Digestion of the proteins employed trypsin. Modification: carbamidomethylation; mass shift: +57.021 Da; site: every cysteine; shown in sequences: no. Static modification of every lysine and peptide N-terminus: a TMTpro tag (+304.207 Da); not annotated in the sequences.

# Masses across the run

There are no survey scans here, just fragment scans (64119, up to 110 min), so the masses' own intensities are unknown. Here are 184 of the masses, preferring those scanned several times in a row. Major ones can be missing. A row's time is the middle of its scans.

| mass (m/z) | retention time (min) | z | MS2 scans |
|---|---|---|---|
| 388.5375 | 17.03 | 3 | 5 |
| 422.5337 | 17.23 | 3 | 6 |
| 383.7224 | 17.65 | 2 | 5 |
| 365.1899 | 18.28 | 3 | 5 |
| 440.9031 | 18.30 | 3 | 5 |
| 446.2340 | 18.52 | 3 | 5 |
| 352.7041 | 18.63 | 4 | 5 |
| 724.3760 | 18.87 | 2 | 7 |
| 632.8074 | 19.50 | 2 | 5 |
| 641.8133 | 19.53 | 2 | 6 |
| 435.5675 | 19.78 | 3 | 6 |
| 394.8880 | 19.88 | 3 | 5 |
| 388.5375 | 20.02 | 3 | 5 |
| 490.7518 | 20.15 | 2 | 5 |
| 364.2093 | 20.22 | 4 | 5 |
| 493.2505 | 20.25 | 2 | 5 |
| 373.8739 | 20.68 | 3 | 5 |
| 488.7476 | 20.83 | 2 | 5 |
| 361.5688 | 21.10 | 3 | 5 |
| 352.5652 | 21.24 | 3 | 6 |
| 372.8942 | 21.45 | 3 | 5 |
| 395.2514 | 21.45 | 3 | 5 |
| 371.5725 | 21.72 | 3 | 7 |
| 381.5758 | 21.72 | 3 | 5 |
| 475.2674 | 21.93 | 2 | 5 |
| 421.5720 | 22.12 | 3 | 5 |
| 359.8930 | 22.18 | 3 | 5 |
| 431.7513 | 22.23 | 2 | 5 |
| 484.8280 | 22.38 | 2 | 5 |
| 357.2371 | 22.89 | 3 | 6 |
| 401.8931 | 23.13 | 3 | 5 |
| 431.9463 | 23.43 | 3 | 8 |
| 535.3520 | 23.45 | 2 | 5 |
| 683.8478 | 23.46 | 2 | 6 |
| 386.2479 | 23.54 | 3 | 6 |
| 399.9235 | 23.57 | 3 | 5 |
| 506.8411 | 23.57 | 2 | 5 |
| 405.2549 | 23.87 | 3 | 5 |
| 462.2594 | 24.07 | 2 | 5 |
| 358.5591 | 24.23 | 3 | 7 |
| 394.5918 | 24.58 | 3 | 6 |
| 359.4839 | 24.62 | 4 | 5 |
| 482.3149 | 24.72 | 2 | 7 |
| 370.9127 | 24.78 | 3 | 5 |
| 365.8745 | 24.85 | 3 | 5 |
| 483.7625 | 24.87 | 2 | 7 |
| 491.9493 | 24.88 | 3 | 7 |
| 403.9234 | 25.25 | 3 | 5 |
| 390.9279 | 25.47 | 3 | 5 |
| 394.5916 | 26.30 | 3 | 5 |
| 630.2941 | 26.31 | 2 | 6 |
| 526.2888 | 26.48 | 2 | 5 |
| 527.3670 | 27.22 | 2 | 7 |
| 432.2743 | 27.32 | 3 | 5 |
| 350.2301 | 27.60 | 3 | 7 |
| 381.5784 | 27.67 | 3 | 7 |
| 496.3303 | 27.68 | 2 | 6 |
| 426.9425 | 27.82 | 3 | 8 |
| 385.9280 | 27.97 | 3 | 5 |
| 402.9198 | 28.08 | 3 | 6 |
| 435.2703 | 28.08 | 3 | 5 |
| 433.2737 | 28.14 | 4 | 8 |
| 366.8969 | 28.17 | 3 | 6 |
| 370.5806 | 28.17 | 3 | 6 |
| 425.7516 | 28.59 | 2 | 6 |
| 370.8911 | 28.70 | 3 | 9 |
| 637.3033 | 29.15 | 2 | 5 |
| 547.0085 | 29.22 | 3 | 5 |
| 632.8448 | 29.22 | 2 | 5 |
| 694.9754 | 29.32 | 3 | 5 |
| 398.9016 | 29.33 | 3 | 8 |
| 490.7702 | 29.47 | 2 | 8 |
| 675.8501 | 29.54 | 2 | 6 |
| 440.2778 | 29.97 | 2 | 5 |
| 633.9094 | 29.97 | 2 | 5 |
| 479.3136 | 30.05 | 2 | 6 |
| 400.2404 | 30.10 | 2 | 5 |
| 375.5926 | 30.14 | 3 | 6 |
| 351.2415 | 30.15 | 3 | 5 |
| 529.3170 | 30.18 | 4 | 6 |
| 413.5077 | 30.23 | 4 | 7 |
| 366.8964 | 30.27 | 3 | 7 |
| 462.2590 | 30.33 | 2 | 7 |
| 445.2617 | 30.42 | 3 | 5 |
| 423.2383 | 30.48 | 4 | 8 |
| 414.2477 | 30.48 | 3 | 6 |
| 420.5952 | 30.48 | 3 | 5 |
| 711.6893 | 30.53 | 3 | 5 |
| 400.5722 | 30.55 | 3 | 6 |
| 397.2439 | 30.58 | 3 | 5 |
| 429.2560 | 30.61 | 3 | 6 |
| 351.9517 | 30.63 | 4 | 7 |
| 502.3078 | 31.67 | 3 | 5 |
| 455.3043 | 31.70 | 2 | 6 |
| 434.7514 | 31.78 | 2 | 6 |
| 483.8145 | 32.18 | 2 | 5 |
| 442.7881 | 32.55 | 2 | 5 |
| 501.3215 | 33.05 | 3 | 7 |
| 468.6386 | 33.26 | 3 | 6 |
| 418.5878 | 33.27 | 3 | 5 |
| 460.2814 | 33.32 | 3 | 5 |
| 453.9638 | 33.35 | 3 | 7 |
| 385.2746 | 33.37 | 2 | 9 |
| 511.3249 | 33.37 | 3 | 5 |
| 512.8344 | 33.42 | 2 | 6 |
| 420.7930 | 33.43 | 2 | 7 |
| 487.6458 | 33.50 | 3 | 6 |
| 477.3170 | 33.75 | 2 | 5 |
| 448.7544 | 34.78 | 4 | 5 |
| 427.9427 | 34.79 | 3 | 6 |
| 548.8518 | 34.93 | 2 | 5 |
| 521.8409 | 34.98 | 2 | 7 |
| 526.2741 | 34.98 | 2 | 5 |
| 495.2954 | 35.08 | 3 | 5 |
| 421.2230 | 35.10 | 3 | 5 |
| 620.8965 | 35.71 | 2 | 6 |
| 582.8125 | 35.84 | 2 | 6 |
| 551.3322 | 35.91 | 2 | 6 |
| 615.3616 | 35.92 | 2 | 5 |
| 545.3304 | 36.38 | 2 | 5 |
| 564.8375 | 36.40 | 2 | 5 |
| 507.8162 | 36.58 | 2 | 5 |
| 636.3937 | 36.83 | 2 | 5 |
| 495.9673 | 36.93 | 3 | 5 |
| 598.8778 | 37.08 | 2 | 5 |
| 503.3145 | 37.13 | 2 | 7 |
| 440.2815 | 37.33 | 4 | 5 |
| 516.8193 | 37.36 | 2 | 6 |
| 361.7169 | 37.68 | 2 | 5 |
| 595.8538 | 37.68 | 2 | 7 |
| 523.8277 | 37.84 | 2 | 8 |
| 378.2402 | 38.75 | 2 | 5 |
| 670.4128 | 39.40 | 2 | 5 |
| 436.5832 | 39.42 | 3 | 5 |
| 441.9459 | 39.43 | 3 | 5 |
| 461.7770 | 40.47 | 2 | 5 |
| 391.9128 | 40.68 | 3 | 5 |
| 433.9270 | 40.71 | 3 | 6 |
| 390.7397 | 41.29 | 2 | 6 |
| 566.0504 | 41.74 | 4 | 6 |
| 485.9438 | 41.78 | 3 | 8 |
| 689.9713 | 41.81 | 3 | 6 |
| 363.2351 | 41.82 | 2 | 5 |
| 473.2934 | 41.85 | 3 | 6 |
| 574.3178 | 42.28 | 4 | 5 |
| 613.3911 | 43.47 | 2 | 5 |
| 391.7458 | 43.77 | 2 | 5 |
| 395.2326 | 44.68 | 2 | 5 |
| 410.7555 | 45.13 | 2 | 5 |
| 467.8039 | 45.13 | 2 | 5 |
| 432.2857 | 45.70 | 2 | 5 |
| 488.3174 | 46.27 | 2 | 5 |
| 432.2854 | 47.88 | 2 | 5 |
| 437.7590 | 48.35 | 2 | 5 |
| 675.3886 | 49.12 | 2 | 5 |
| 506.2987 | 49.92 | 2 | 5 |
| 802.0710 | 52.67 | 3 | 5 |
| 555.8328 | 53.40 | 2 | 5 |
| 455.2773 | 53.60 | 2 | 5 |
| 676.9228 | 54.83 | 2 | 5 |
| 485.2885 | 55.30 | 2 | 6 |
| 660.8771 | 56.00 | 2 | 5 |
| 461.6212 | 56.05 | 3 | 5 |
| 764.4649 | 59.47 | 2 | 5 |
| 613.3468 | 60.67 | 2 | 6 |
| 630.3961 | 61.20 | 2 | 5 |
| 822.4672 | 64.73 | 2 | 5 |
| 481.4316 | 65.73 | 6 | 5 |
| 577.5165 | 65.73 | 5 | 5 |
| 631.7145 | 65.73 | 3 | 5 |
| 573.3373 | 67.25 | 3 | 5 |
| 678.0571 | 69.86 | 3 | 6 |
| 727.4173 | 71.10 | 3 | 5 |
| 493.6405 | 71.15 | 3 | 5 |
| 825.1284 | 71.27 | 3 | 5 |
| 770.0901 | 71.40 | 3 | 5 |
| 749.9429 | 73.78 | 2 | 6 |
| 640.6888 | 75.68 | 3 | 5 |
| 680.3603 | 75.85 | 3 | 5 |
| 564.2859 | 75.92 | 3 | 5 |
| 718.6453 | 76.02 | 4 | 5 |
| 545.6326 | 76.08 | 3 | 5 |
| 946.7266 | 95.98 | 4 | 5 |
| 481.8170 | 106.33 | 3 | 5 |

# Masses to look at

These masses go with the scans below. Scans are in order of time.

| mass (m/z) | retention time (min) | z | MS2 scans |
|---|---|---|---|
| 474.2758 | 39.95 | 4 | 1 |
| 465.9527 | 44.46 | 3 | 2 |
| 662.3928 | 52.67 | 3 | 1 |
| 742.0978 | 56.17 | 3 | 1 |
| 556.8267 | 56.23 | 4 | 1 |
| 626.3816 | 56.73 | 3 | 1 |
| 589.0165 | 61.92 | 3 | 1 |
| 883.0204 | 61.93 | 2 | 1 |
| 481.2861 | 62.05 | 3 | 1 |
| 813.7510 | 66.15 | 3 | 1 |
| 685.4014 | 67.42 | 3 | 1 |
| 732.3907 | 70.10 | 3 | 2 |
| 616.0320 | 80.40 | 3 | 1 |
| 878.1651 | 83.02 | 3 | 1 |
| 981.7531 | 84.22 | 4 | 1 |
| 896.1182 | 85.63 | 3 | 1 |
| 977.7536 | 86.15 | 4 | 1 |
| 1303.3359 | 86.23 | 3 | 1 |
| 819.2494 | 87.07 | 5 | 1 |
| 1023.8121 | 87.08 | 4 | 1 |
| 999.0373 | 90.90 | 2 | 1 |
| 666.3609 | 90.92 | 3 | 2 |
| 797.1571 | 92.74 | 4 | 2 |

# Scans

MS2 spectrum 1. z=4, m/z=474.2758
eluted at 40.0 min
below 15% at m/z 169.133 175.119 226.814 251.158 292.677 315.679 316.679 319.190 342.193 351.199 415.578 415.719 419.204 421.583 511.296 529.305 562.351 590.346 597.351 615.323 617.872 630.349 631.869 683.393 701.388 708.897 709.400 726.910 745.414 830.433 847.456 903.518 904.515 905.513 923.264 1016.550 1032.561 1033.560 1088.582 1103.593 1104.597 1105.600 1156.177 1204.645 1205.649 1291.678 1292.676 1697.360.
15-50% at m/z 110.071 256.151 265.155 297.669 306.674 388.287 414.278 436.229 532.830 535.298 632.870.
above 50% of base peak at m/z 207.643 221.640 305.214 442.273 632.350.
Leading candidate: HSTAEKPVFNR
Posterior probability: 0.99
Explained peaks: 110.071 [imm(H)] | 175.119 [y_1+] | 221.640 [b_1++] | 256.151 [b_2-H2O++] | 265.155 [b_2++] | 305.214 [whole tag] | 306.674 [b_3-H2O++] | 315.679 [b_3++] | 316.679 [y_5++] | 342.193 [b_4-H2O++] | 351.199 [b_4++] | 414.278 [a_1+] | 415.719 [b_5++] | 419.204 [y_3-NH3+] | 421.583 [b_6+++] | 436.229 [y_3+] | 442.273 [b_1+] | 511.296 [b_2-H2O+] | 529.305 [b_2+] | 532.830 [y_6++] | 535.298 [y_4+] | 562.351 [internal EK] | 597.351 [y_7++] | 615.323 [y_5-NH3+] | 630.349 [b_3+] | 631.869 [b_6++] | 632.350 [y_5+] | 632.870 [y_8++] | 683.393 [y_9++] | 701.388 [b_4+] | 726.910 [y_10++] | 830.433 [b_5+]

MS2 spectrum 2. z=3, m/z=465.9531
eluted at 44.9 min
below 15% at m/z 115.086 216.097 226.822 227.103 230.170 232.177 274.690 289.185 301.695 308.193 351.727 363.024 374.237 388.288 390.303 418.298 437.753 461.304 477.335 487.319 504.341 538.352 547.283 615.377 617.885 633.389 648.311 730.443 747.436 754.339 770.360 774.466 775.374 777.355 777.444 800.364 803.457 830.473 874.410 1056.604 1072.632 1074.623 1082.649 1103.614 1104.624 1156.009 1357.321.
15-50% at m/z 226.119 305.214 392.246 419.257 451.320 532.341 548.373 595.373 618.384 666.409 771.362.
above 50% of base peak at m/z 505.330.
Leading candidate: NLTNTPK
Posterior probability: 0.98
Explained peaks: 274.690 [y_2++] | 305.214 [whole tag] | 419.257 [b_1+] | 451.320 [y_1+] | 504.341 [a_2+] | 532.341 [b_2+] | 548.373 [y_2+] | 615.377 [b_3-H2O+] | 633.389 [b_3+] | 747.436 [b_4+] | 830.473 [b_5-H2O+]

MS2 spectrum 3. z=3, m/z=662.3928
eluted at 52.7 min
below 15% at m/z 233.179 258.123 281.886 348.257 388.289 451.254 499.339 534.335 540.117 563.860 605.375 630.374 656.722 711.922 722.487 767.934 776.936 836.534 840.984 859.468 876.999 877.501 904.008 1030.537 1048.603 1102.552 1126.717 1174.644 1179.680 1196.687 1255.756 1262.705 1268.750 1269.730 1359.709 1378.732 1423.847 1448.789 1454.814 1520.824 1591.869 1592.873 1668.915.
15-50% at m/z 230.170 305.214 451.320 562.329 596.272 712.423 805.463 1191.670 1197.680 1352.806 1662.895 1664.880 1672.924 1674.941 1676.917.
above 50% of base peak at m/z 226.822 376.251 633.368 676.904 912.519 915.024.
Leading candidate: AWAPEENKK
Posterior probability: 0.99
Explained peaks: 305.214 [whole tag] | 348.257 [a_1+] | 376.251 [b_1+] | 451.320 [y_1+] | 499.339 [y_3++] | 534.335 [a_2+] | 562.329 [b_2+] | 563.860 [y_4++] | 605.375 [a_3+] | 633.368 [b_3+] | 656.722 [precursor-NH3+++] | 676.904 [y_6++] | 712.423 [y_7++] | 767.934 [b_8++] | 805.463 [y_8++] | 859.468 [b_5+] | 1102.552 [b_7+] | 1126.717 [y_4+] | 1255.756 [y_5+] | 1352.806 [y_6+] | 1423.847 [y_7+] | 1592.873 [y_8-NH3+]

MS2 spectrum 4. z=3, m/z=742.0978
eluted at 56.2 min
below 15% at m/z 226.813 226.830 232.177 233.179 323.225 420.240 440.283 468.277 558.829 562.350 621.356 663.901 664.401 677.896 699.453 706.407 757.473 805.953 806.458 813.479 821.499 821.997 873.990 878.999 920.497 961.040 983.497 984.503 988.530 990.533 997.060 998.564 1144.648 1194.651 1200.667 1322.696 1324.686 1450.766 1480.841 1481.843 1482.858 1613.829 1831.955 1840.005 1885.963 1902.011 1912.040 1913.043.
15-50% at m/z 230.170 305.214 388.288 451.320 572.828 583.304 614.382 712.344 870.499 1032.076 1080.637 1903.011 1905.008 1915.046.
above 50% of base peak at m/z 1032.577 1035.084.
Leading candidate: YDEKPLGAQYK
Posterior probability: 0.99
Explained peaks: 305.214 [whole tag] | 440.283 [a_1+] | 451.320 [y_1+] | 468.277 [b_1+] | 572.828 [b_4++] | 583.304 [b_2+] | 614.382 [y_2+] | 621.356 [b_5++] | 677.896 [b_6++] | 706.407 [b_7++] | 712.344 [b_3+] | 805.953 [b_9++] | 806.458 [b_9++ isotope] | 813.479 [y_4+] | 821.499 [y_9++] | 821.997 [y_9++ isotope] | 870.499 [y_5+] | 878.999 [y_10++] | 1080.637 [y_7+] | 1144.648 [b_4+]

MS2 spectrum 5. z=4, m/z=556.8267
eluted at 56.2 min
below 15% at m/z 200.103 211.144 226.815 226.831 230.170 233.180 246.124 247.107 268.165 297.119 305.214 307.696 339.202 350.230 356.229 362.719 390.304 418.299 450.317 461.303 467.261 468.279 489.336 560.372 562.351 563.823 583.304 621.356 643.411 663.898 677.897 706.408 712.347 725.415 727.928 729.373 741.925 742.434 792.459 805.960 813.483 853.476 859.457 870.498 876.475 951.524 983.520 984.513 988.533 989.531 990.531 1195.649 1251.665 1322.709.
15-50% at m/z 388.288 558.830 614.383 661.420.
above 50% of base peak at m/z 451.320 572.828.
Same neutral mass as scan 4, in a different charge state and at about the same time. Recurring here: that scan's b_5++, b_6++, b_7++, b_9++, y_1+, y_2+, y_4+ and y_5+.
Leading candidate: YDEKPLGAQYK
Posterior probability: 0.99
Explained peaks: 200.103 [internal AQ] | 211.144 [internal PL] | 268.165 [internal PLG] | 305.214 [whole tag] | 307.696 [y_2++] | 339.202 [internal PLGA] | 451.320 [y_1+] | 467.261 [internal PLGAQ] | 468.279 [b_1+] | 562.351 [internal EK] | 563.823 [b_4-H2O++] | 572.828 [b_4++] | 583.304 [b_2+] | 614.383 [y_2+] | 621.356 [b_5++] | 677.897 [b_6++] | 706.408 [b_7++] | 712.347 [b_3+] | 725.415 [y_3-NH3+] | 741.925 [b_8++] | 742.434 [b_8++ isotope] | 805.960 [b_9++] | 813.483 [y_4+] | 853.476 [y_5-NH3+] | 870.498 [y_5+]

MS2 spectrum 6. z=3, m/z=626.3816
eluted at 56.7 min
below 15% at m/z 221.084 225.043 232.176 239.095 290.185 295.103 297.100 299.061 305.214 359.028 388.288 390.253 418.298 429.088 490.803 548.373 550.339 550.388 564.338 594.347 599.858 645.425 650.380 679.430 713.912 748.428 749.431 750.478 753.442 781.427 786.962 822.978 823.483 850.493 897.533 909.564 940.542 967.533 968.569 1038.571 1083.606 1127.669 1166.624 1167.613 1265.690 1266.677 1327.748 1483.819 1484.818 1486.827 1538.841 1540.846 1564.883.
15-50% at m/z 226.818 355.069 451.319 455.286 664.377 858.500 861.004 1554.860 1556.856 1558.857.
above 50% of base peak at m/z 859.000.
Leading candidate: GKDAFAEVK
Posterior probability: 0.99
Explained peaks: 305.214 [whole tag] | 451.319 [y_1+] | 455.286 [b_3++] | 490.803 [b_4++] | 550.388 [y_2+] | 564.338 [b_5++] | 599.858 [b_6++] | 664.377 [b_7++] | 679.430 [y_3+] | 713.912 [b_8++] | 897.533 [y_5+] | 909.564 [b_3+] | 968.569 [y_6+] | 1083.606 [y_7+] | 1127.669 [b_5+] | 1327.748 [b_7+]

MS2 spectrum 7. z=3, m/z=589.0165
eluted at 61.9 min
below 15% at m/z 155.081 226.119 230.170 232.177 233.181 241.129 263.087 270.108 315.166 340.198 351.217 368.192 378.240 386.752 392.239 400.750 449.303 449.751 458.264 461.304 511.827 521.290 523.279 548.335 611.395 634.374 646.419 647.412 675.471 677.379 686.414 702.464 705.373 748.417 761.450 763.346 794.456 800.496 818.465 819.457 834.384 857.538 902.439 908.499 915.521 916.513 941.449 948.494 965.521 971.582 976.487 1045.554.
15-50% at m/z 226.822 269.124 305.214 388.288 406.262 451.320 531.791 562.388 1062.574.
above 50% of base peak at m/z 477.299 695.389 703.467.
Leading candidate: TAIIPGNVKDE
Posterior probability: 0.99
Explained peaks: 155.081 [internal PG] | 263.087 [y_2+] | 269.124 [internal PGN] | 305.214 [whole tag] | 368.192 [internal PGNV] | 406.262 [b_1+] | 449.303 [a_2+] | 477.299 [b_2+] | 523.279 [y_7-NH3++] | 531.791 [y_7++] | 548.335 [internal KD] | 562.388 [a_3+] | 646.419 [internal NVK] | 675.471 [a_4+] | 677.379 [y_3-H2O+] | 695.389 [y_3+] | 703.467 [b_4+] | 761.450 [internal NVKD] | 794.456 [y_4+] | 800.496 [b_10-H2O++] | 857.538 [b_6+] | 908.499 [y_5+] | 915.521 [internal PGNVKD] | 948.494 [y_6-NH3+] | 965.521 [y_6+] | 971.582 [b_7+] | 1045.554 [y_7-NH3+] | 1062.574 [y_7+]

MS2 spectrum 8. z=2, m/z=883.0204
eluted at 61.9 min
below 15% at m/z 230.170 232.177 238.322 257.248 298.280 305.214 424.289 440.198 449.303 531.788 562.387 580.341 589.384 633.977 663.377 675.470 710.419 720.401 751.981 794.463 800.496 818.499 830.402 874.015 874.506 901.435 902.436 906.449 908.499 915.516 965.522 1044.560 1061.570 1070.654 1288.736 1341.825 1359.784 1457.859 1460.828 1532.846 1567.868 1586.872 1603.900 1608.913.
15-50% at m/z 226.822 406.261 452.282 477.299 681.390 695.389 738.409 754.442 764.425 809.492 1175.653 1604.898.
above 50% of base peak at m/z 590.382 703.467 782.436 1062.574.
The same neutral mass as scan 7, at another charge and at about the same time. The peaks in common include scan 7's b_2+, b_4+, y_3+, y_4+, y_5+, y_6+, y_7+ and y_7++.
Leading candidate: TAIIPGNVKDE
Posterior probability: 0.99
Explained peaks: 305.214 [whole tag] | 406.261 [b_1+] | 449.303 [a_2+] | 477.299 [b_2+] | 531.788 [y_7++] | 562.387 [a_3+] | 590.382 [b_3+] | 675.470 [a_4+] | 695.389 [y_3+] | 703.467 [b_4+] | 751.981 [b_9++] | 794.463 [y_4+] | 800.496 [b_10-H2O++] | 809.492 [b_10++] | 874.015 [precursor-H2O++] | 874.506 [precursor-NH3++] | 908.499 [y_5+] | 915.516 [internal PGNVKD] | 965.522 [y_6+] | 1044.560 [y_7-H2O+] | 1062.574 [y_7+] | 1070.654 [b_8+] | 1175.653 [y_8+] | 1288.736 [y_9+] | 1359.784 [y_10+]

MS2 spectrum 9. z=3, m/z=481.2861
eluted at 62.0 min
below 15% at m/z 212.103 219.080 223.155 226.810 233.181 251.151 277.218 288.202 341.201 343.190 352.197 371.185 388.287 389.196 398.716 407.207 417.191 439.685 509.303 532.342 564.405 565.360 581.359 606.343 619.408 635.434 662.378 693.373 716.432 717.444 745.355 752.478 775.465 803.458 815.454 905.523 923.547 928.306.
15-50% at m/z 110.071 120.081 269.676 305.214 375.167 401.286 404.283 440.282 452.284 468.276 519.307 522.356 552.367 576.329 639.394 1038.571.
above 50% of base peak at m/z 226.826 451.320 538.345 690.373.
Leading candidate: VDGNLTHLIR
Posterior probability: 0.99
Explained peaks: 110.071 [imm(H)] | 269.676 [y_4++] | 288.202 [y_2+] | 305.214 [whole tag] | 352.197 [internal LTH] | 401.286 [y_3+] | 404.283 [b_1+] | 519.307 [b_2+] | 538.345 [y_4+] | 576.329 [b_3+] | 639.394 [y_5+] | 662.378 [a_4+] | 690.373 [b_4+] | 752.478 [y_6+] | 775.465 [a_5+] | 803.458 [b_5+] | 905.523 [y_8-H2O+] | 923.547 [y_8+] | 1038.571 [y_9+]

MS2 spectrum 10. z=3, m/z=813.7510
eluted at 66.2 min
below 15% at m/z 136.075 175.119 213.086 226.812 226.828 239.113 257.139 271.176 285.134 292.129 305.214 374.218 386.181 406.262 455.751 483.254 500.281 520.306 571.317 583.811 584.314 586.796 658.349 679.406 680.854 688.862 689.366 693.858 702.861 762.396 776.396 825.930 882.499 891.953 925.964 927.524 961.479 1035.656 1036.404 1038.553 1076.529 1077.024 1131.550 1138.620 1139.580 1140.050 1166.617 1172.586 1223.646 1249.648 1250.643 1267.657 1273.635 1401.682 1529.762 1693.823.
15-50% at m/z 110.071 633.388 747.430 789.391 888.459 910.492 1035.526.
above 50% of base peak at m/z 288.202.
Leading candidate: TNLNYQQTHFVMSAPDIR
Posterior probability: 0.99
Explained peaks: 110.071 [imm(H)] | 136.075 [imm(Y)] | 175.119 [y_1+] | 213.086 [internal PD] | 239.113 [internal TH] | 257.139 [internal HF-CO] | 271.176 [y_2-NH3+] | 285.134 [internal HF] | 288.202 [y_2+] | 292.129 [internal YQ] | 305.214 [whole tag] | 386.181 [internal THF] | 406.262 [b_1+] | 483.254 [y_4-NH3+] | 500.281 [y_4+] | 520.306 [b_2+] | 571.317 [y_5+] | 586.796 [y_10++] | 633.388 [b_3+] | 658.349 [y_6+] | 693.858 [b_9-H2O++] | 702.861 [b_9++] | 747.430 [b_4+] | 776.396 [b_10++] | 789.391 [y_7+] | 825.930 [b_11++] | 882.499 [a_5+] | 888.459 [y_8+] | 910.492 [b_5+] | 925.964 [b_13-H2O++] | 961.479 [b_14-H2O++] | 1035.526 [y_9+] | 1038.553 [b_6+] | 1076.529 [b_16++] | 1077.024 [b_16++ isotope] | 1138.620 [a_7+] | 1166.617 [b_7+] | 1172.586 [y_10+] | 1249.648 [b_8-H2O+] | 1250.643 [b_8-H2O+ isotope] | 1267.657 [b_8+] | 1273.635 [y_11+] | 1401.682 [y_12+] | 1529.762 [y_13+]

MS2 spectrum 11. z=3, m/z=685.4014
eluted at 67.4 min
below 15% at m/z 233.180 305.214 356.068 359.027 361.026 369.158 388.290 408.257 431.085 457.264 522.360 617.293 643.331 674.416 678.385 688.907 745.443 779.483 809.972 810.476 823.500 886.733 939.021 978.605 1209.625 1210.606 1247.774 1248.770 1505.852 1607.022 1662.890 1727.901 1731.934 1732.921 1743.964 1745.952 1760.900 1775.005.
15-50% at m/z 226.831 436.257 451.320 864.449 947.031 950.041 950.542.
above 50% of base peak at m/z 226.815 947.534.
Leading candidate: MIEEGLVTVNGKR
Posterior probability: 0.90
Explained peaks: 305.214 [whole tag] | 408.257 [a_1+] | 436.257 [b_1+] | 678.385 [b_3+] | 688.907 [y_10++] | 809.972 [y_12++] | 810.476 [y_12++ isotope] | 864.449 [b_5+] | 978.605 [y_6+] | 1247.774 [y_9+] | 1248.770 [y_9+ isotope] | 1505.852 [y_11+]

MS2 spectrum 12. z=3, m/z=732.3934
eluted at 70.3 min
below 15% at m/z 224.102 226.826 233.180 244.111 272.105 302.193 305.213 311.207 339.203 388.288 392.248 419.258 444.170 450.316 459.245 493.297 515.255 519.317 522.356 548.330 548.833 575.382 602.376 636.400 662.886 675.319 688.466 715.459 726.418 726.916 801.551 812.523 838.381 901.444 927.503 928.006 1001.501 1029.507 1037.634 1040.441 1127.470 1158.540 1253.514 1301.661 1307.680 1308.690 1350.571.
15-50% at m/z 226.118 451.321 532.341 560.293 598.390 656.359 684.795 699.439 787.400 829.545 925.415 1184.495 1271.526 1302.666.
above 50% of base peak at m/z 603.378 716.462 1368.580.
Leading candidate: STYMNQEPGALTFK
Posterior probability: 0.99
Explained peaks: 226.118 [internal PGA] | 305.213 [whole tag] | 339.203 [internal PGAL] | 392.248 [b_1+] | 451.321 [y_1+] | 493.297 [b_2+] | 519.317 [y_7++] | 598.390 [y_2+] | 656.359 [b_3+] | 699.439 [y_3+] | 787.400 [b_4+] | 812.523 [y_4+] | 901.444 [b_5+] | 1001.501 [a_6+] | 1029.507 [b_6+] | 1037.634 [y_7+] | 1158.540 [b_7+]
Looks chimeric with: NLALLPSGSDSYDTFHR/3 at m/z 733.04, with 459.245 [y_3+] | 532.341 [b_2+] | 560.293 [y_4+] | 603.378 [b_3+] | 675.319 [y_5+] | 716.462 [b_4+] | 829.545 [b_5+] | 838.381 [y_6+] | 925.415 [y_7+] | 1040.441 [y_8+] | 1184.495 [y_10+] | 1271.526 [y_11+] | 1368.580 [y_12+]

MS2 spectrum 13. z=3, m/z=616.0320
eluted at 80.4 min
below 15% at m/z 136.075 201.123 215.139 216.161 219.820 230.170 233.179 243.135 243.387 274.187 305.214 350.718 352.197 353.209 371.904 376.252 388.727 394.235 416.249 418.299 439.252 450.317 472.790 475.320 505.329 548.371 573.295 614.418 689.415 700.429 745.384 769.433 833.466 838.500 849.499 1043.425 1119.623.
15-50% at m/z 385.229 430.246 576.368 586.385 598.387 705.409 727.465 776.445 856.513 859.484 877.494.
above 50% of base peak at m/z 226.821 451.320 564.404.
Leading candidate: LSAEATIEYLK
Posterior probability: 0.99
Explained peaks: 136.075 [imm(Y)] | 215.139 [internal TI] | 243.135 [internal IE] | 305.214 [whole tag] | 418.299 [b_1+] | 451.320 [y_1+] | 505.329 [b_2+] | 548.371 [a_3+] | 564.404 [y_2+] | 576.368 [b_3+] | 705.409 [b_4+] | 727.465 [y_3+] | 776.445 [b_5+] | 838.500 [y_4-H2O+] | 849.499 [a_6+] | 856.513 [y_4+] | 859.484 [b_6-H2O+] | 877.494 [b_6+] | 1119.623 [b_8+]

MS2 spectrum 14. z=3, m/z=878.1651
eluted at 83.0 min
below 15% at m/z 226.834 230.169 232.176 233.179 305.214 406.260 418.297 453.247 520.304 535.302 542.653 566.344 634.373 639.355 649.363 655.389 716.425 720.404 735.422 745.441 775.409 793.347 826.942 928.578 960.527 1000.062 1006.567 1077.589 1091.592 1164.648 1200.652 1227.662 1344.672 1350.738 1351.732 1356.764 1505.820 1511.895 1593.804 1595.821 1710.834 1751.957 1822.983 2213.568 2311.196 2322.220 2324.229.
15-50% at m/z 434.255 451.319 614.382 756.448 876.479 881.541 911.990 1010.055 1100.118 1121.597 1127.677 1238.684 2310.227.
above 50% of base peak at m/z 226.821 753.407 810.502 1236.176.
Leading candidate: ETVTASIDRLDFVAPVYK
Posterior probability: 0.99
Explained peaks: 305.214 [whole tag] | 406.260 [a_1+] | 434.255 [b_1+] | 451.319 [y_1+] | 535.302 [b_2+] | 614.382 [y_2+] | 634.373 [b_3+] | 639.355 [b_9++] | 735.422 [b_4+] | 753.407 [b_11++] | 756.448 [y_10++] | 810.502 [y_4+] | 826.942 [b_12++] | 876.479 [b_13++] | 881.541 [y_5+] | 911.990 [b_14++] | 960.527 [b_15++] | 1000.062 [y_15++] | 1006.567 [b_7+] | 1010.055 [b_16++] | 1091.592 [b_17++] | 1100.118 [y_17++] | 1121.597 [b_8+] | 1127.677 [y_7+] | 1505.820 [b_11+] | 1511.895 [y_10+] | 1751.957 [b_13+] | 1822.983 [b_14+]

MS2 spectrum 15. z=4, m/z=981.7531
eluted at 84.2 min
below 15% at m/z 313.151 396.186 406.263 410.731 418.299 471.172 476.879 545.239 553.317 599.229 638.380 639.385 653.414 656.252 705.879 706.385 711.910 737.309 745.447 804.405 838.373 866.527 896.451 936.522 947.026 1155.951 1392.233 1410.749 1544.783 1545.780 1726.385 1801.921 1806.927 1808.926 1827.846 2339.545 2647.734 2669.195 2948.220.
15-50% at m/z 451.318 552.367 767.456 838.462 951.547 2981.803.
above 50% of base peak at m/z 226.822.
Leading candidate: TPTSFLPEEDQGVFM(+15.99)TTAQLPSGATMVNTTK
Posterior probability: 0.90
Explained peaks: 313.151 [internal PSGA] | 406.263 [b_1+] | 451.318 [y_1+] | 471.172 [internal PEED] | 545.239 [internal PSGATM] | 552.367 [y_2+] | 599.229 [internal PEEDQ] | 653.414 [y_3+] | 656.252 [internal PEEDQG] | 705.879 [y_11++] | 706.385 [y_11++ isotope] | 767.456 [y_4+] | 838.462 [b_5+] | 866.527 [y_5+] | 951.547 [b_6+] | 1410.749 [y_11+]

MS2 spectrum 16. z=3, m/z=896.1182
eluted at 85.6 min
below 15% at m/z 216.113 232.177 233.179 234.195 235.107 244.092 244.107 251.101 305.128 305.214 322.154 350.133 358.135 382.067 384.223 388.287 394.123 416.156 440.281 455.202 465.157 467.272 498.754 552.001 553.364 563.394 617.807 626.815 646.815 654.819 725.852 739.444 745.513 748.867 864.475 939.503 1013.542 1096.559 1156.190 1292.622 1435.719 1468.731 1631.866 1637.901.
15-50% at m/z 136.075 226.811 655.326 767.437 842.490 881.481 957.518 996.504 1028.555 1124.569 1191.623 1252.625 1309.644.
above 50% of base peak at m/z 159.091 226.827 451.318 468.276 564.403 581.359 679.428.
Leading candidate: YLWNDQQGWYADYDLK
Posterior probability: 0.99
Explained peaks: 136.075 [imm(Y)] | 159.091 [imm(W)] | 216.113 [internal GW-CO] | 235.107 [internal YA] | 244.092 [internal DQ] | 244.107 [internal GW] | 305.214 [whole tag] | 350.133 [internal YAD] | 358.135 [internal NDQ] | 394.123 [internal DYD] | 416.156 [internal WND] | 440.281 [a_1+] | 451.318 [y_1+] | 465.157 [internal ADYD] | 468.276 [b_1+] | 553.364 [a_2+] | 564.403 [y_2+] | 581.359 [b_2+] | 679.428 [y_3+] | 739.444 [a_3+] | 767.437 [b_3+] | 842.490 [y_4+] | 881.481 [b_4+] | 939.503 [y_5-H2O+] | 957.518 [y_5+] | 996.504 [b_5+] | 1028.555 [y_6+] | 1124.569 [b_6+] | 1191.623 [y_7+] | 1252.625 [b_7+] | 1292.622 [b_8-NH3+] | 1309.644 [b_8+]

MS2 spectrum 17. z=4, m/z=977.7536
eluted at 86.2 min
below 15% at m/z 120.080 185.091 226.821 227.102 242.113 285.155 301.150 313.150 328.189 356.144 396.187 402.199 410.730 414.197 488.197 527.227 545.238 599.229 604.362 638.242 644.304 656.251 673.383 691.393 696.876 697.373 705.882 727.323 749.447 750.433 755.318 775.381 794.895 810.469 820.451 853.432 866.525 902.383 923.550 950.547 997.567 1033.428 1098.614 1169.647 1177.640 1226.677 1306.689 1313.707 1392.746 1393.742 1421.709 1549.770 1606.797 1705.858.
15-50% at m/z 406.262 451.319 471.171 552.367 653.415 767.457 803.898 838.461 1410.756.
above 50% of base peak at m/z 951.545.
Against scan 15, the neutral mass is about 16.00 Da lighter. The peaks in common include scan 15's b_6+, y_1+, y_2+, y_3+, y_4+, y_5+, y_11+ and y_11++.
Leading candidate: TPTSFLPEEDQGVFMTTAQLPSGATMVNTTK
Posterior probability: 0.99
Explained peaks: 120.080 [imm(F)] | 185.091 [internal PS] | 227.102 [internal PE] | 242.113 [internal PSG] | 285.155 [internal QGV] | 301.150 [internal TAQ] | 313.150 [internal PSGA] | 356.144 [internal PEE] | 402.199 [internal TTAQ] | 406.262 [b_1+] | 414.197 [internal PSGAT] | 451.319 [y_1+] | 471.171 [internal PEED] | 545.238 [internal PSGATM] | 552.367 [y_2+] | 599.229 [internal PEEDQ] | 604.362 [b_3+] | 653.415 [y_3+] | 656.251 [internal PEEDQG] | 673.383 [b_4-H2O+] | 691.393 [b_4+] | 696.876 [y_11-H2O++] | 697.373 [y_11-NH3++] | 705.882 [y_11++] | 749.447 [y_4-H2O+] | 750.433 [y_4-NH3+] | 767.457 [y_4+] | 810.469 [a_5+] | 820.451 [b_5-H2O+] | 838.461 [b_5+] | 866.525 [y_5+] | 923.550 [a_6+] | 951.545 [b_6+] | 997.567 [y_6+] | 1098.614 [y_7+] | 1169.647 [y_8+] | 1177.640 [b_8+] | 1226.677 [y_9+] | 1306.689 [b_9+] | 1313.707 [y_10+] | 1392.746 [y_11-H2O+] | 1393.742 [y_11-NH3+] | 1410.756 [y_11+] | 1421.709 [b_10+] | 1549.770 [b_11+] | 1606.797 [b_12+] | 1705.858 [b_13+]

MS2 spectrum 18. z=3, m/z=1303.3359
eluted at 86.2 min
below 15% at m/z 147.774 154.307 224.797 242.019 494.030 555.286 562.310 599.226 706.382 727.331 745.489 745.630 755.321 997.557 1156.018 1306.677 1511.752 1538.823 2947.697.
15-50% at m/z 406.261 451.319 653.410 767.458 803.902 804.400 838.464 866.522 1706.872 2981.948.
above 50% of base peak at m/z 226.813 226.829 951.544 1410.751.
The same neutral mass as scan 17, in a different charge state and at about the same time. Shared peaks include that scan's b_6+, b_9+, y_1+, y_3+, y_4+, y_5+, y_6+ and y_11+.
Leading candidate: TPTSFLPEEDQGVFMTTAQLPSGATMVNTTK
Posterior probability: 0.90
Explained peaks: 406.261 [b_1+] | 451.319 [y_1+] | 599.226 [internal PEEDQ] | 653.410 [y_3+] | 767.458 [y_4+] | 838.464 [b_5+] | 866.522 [y_5+] | 951.544 [b_6+] | 997.557 [y_6+] | 1306.677 [b_9+] | 1410.751 [y_11+]

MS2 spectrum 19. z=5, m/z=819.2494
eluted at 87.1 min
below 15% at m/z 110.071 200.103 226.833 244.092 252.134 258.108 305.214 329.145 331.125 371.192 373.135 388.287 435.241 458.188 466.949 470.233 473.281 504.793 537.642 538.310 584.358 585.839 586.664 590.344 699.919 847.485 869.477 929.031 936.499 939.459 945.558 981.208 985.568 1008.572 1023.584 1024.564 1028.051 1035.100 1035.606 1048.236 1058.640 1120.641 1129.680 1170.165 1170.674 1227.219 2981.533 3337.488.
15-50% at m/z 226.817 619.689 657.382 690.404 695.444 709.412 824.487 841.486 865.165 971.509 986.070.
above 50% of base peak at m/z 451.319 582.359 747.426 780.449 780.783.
Leading candidate: AENLHPKPDFVIVGNVISASNEEAQELMK
Posterior probability: 0.99
Explained peaks: 110.071 [imm(H)] | 200.103 [internal AQ] | 244.092 [internal EN] | 258.108 [internal QE] | 305.214 [whole tag] | 329.145 [internal EAQ] | 331.125 [internal SNE] | 371.192 [internal QEL] | 373.135 [internal NEE] | 435.241 [b_5++] | 451.319 [y_1+] | 458.188 [internal EEAQ] | 466.949 [b_7+++] | 537.642 [b_9+++] | 582.359 [y_2+] | 586.664 [b_10+++] | 619.689 [b_11+++] | 657.382 [b_12+++] | 690.404 [b_13+++] | 695.444 [y_3+] | 699.919 [b_7++] | 709.412 [b_14+++] | 747.426 [b_15+++] | 780.449 [b_16+++] | 780.783 [b_16+++ isotope] | 824.487 [y_4+] | 841.486 [a_5+] | 869.477 [b_5+] | 929.031 [b_11++] | 985.568 [b_12++] | 986.070 [b_12++ isotope] | 1023.584 [y_6+] | 1035.100 [b_13++] | 1035.606 [b_13++ isotope] | 1120.641 [b_15++] | 1170.165 [b_16++]

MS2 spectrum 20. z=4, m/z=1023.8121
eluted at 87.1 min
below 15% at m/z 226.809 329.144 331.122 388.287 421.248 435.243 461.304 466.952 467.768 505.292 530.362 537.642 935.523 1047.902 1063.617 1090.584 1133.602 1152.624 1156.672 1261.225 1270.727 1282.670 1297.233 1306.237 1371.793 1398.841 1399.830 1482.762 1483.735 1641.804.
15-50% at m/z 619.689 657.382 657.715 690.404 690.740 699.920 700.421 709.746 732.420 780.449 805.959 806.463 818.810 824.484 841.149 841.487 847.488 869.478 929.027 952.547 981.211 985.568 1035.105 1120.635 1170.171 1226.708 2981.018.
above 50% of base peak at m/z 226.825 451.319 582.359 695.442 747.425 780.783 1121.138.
Same neutral mass as scan 19, in a different charge state and at about the same time. The peaks in common include that scan's b_15++, b_15+++, b_16++, b_16+++, y_1+, y_2+, y_3+ and y_4+.
Leading candidate: AENLHPKPDFVIVGNVISASNEEAQELMK
Posterior probability: 0.99
Explained peaks: 329.144 [internal EAQ] | 331.122 [internal SNE] | 435.243 [b_5++] | 451.319 [y_1+] | 466.952 [b_7+++] | 467.768 [y_5-H2O++] | 505.292 [b_2+] | 530.362 [internal PK] | 537.642 [b_9+++] | 582.359 [y_2+] | 619.689 [b_11+++] | 657.382 [b_12+++] | 657.715 [b_12+++ isotope] | 690.404 [b_13+++] | 690.740 [b_13+++ isotope] | 695.442 [y_3+] | 699.920 [b_7++] | 700.421 [b_7++ isotope] | 732.420 [b_4+] | 747.425 [b_15+++] | 780.449 [b_16+++] | 780.783 [b_16+++ isotope] | 805.959 [b_9++] | 806.463 [b_9++ isotope] | 824.484 [y_4+] | 841.487 [a_5+] | 869.478 [b_5+] | 929.027 [b_11++] | 935.523 [y_5-NH3+] | 952.547 [y_5+] | 985.568 [b_12++] | 1035.105 [b_13++] | 1063.617 [b_14++] | 1120.635 [b_15++] | 1121.138 [b_15++ isotope] | 1152.624 [y_7+] | 1170.171 [b_16++] | 1226.708 [b_17++] | 1261.225 [b_18-H2O++] | 1297.233 [b_19-NH3++] | 1398.841 [b_7+]

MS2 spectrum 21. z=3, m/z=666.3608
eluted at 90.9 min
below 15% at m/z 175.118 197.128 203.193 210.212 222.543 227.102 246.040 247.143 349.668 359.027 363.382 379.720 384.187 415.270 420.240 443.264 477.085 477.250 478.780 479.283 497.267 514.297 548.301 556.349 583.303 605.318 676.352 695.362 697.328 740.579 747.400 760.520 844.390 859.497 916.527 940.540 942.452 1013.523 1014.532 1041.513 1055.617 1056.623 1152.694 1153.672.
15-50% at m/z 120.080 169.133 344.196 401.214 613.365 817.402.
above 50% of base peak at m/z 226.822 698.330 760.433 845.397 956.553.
Leading candidate: DYDFPVPVFVLPER
Posterior probability: 0.99
Explained peaks: 120.080 [imm(F)] | 169.133 [internal PV-CO] | 175.118 [y_1+] | 197.128 [internal PV] | 227.102 [internal PE] | 247.143 [internal VF] | 344.196 [internal FPV] | 384.187 [y_3-NH3+] | 401.214 [y_3+] | 420.240 [b_1+] | 443.264 [internal VPVF] | 478.780 [y_8++] | 479.283 [y_8++ isotope] | 497.267 [y_4-NH3+] | 514.297 [y_4+] | 556.349 [internal PVFVL] | 583.303 [b_2+] | 613.365 [y_5+] | 698.330 [b_3+] | 760.433 [y_6+] | 817.402 [a_4+] | 845.397 [b_4+] | 859.497 [y_7+] | 942.452 [b_5+] | 956.553 [y_8+] | 1013.523 [a_6+] | 1014.532 [a_6+ isotope] | 1041.513 [b_6+] | 1055.617 [y_9+] | 1056.623 [y_9+ isotope]

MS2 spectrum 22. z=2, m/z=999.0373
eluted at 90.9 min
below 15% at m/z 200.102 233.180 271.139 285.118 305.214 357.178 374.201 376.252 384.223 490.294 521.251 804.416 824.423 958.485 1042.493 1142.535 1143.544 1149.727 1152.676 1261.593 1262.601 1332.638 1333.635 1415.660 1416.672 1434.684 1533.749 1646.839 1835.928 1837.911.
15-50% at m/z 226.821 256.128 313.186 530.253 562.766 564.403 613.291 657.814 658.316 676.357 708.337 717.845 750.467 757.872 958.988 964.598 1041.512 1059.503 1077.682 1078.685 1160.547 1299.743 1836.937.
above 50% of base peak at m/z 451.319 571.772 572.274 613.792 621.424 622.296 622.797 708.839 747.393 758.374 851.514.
Leading candidate: DYDFPVPVFVLPER
Posterior probability: 0.60
Explained peaks: 305.214 [whole tag] | 1041.512 [b_6+] | 1152.676 [y_10+] | 1299.743 [y_11+]

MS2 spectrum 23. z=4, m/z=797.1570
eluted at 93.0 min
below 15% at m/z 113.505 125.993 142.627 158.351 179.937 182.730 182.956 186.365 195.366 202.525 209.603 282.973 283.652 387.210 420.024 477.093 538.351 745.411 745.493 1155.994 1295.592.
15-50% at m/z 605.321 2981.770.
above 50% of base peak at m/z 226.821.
Leading candidate: no confident match

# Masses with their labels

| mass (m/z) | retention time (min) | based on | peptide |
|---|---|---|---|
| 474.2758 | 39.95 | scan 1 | HSTAEKPVFNR |
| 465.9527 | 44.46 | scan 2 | NLTNTPK |
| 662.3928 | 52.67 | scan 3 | AWAPEENKK |
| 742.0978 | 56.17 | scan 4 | YDEKPLGAQYK |
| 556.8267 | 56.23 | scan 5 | YDEKPLGAQYK |
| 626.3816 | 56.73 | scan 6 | GKDAFAEVK |
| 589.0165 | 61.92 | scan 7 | TAIIPGNVKDE |
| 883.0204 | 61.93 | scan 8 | TAIIPGNVKDE |
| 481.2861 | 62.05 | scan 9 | VDGNLTHLIR |
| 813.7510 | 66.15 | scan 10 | TNLNYQQTHFVMSAPDIR |
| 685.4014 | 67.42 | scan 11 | MIEEGLVTVNGKR |
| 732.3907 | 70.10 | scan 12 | STYMNQEPGALTFK |
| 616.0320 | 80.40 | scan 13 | LSAEATIEYLK |
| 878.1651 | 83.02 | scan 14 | ETVTASIDRLDFVAPVYK |
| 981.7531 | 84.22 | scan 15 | TPTSFLPEEDQGVFM(+15.99)TTAQLPSGATMVNTTK |
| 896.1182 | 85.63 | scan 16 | YLWNDQQGWYADYDLK |
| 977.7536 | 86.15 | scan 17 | TPTSFLPEEDQGVFMTTAQLPSGATMVNTTK |
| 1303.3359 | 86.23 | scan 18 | TPTSFLPEEDQGVFMTTAQLPSGATMVNTTK |
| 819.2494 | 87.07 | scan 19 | AENLHPKPDFVIVGNVISASNEEAQELMK |
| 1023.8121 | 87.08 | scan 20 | AENLHPKPDFVIVGNVISASNEEAQELMK |
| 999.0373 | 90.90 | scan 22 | DYDFPVPVFVLPER (uncertain) |
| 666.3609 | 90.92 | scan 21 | DYDFPVPVFVLPER |
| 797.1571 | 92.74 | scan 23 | unknown |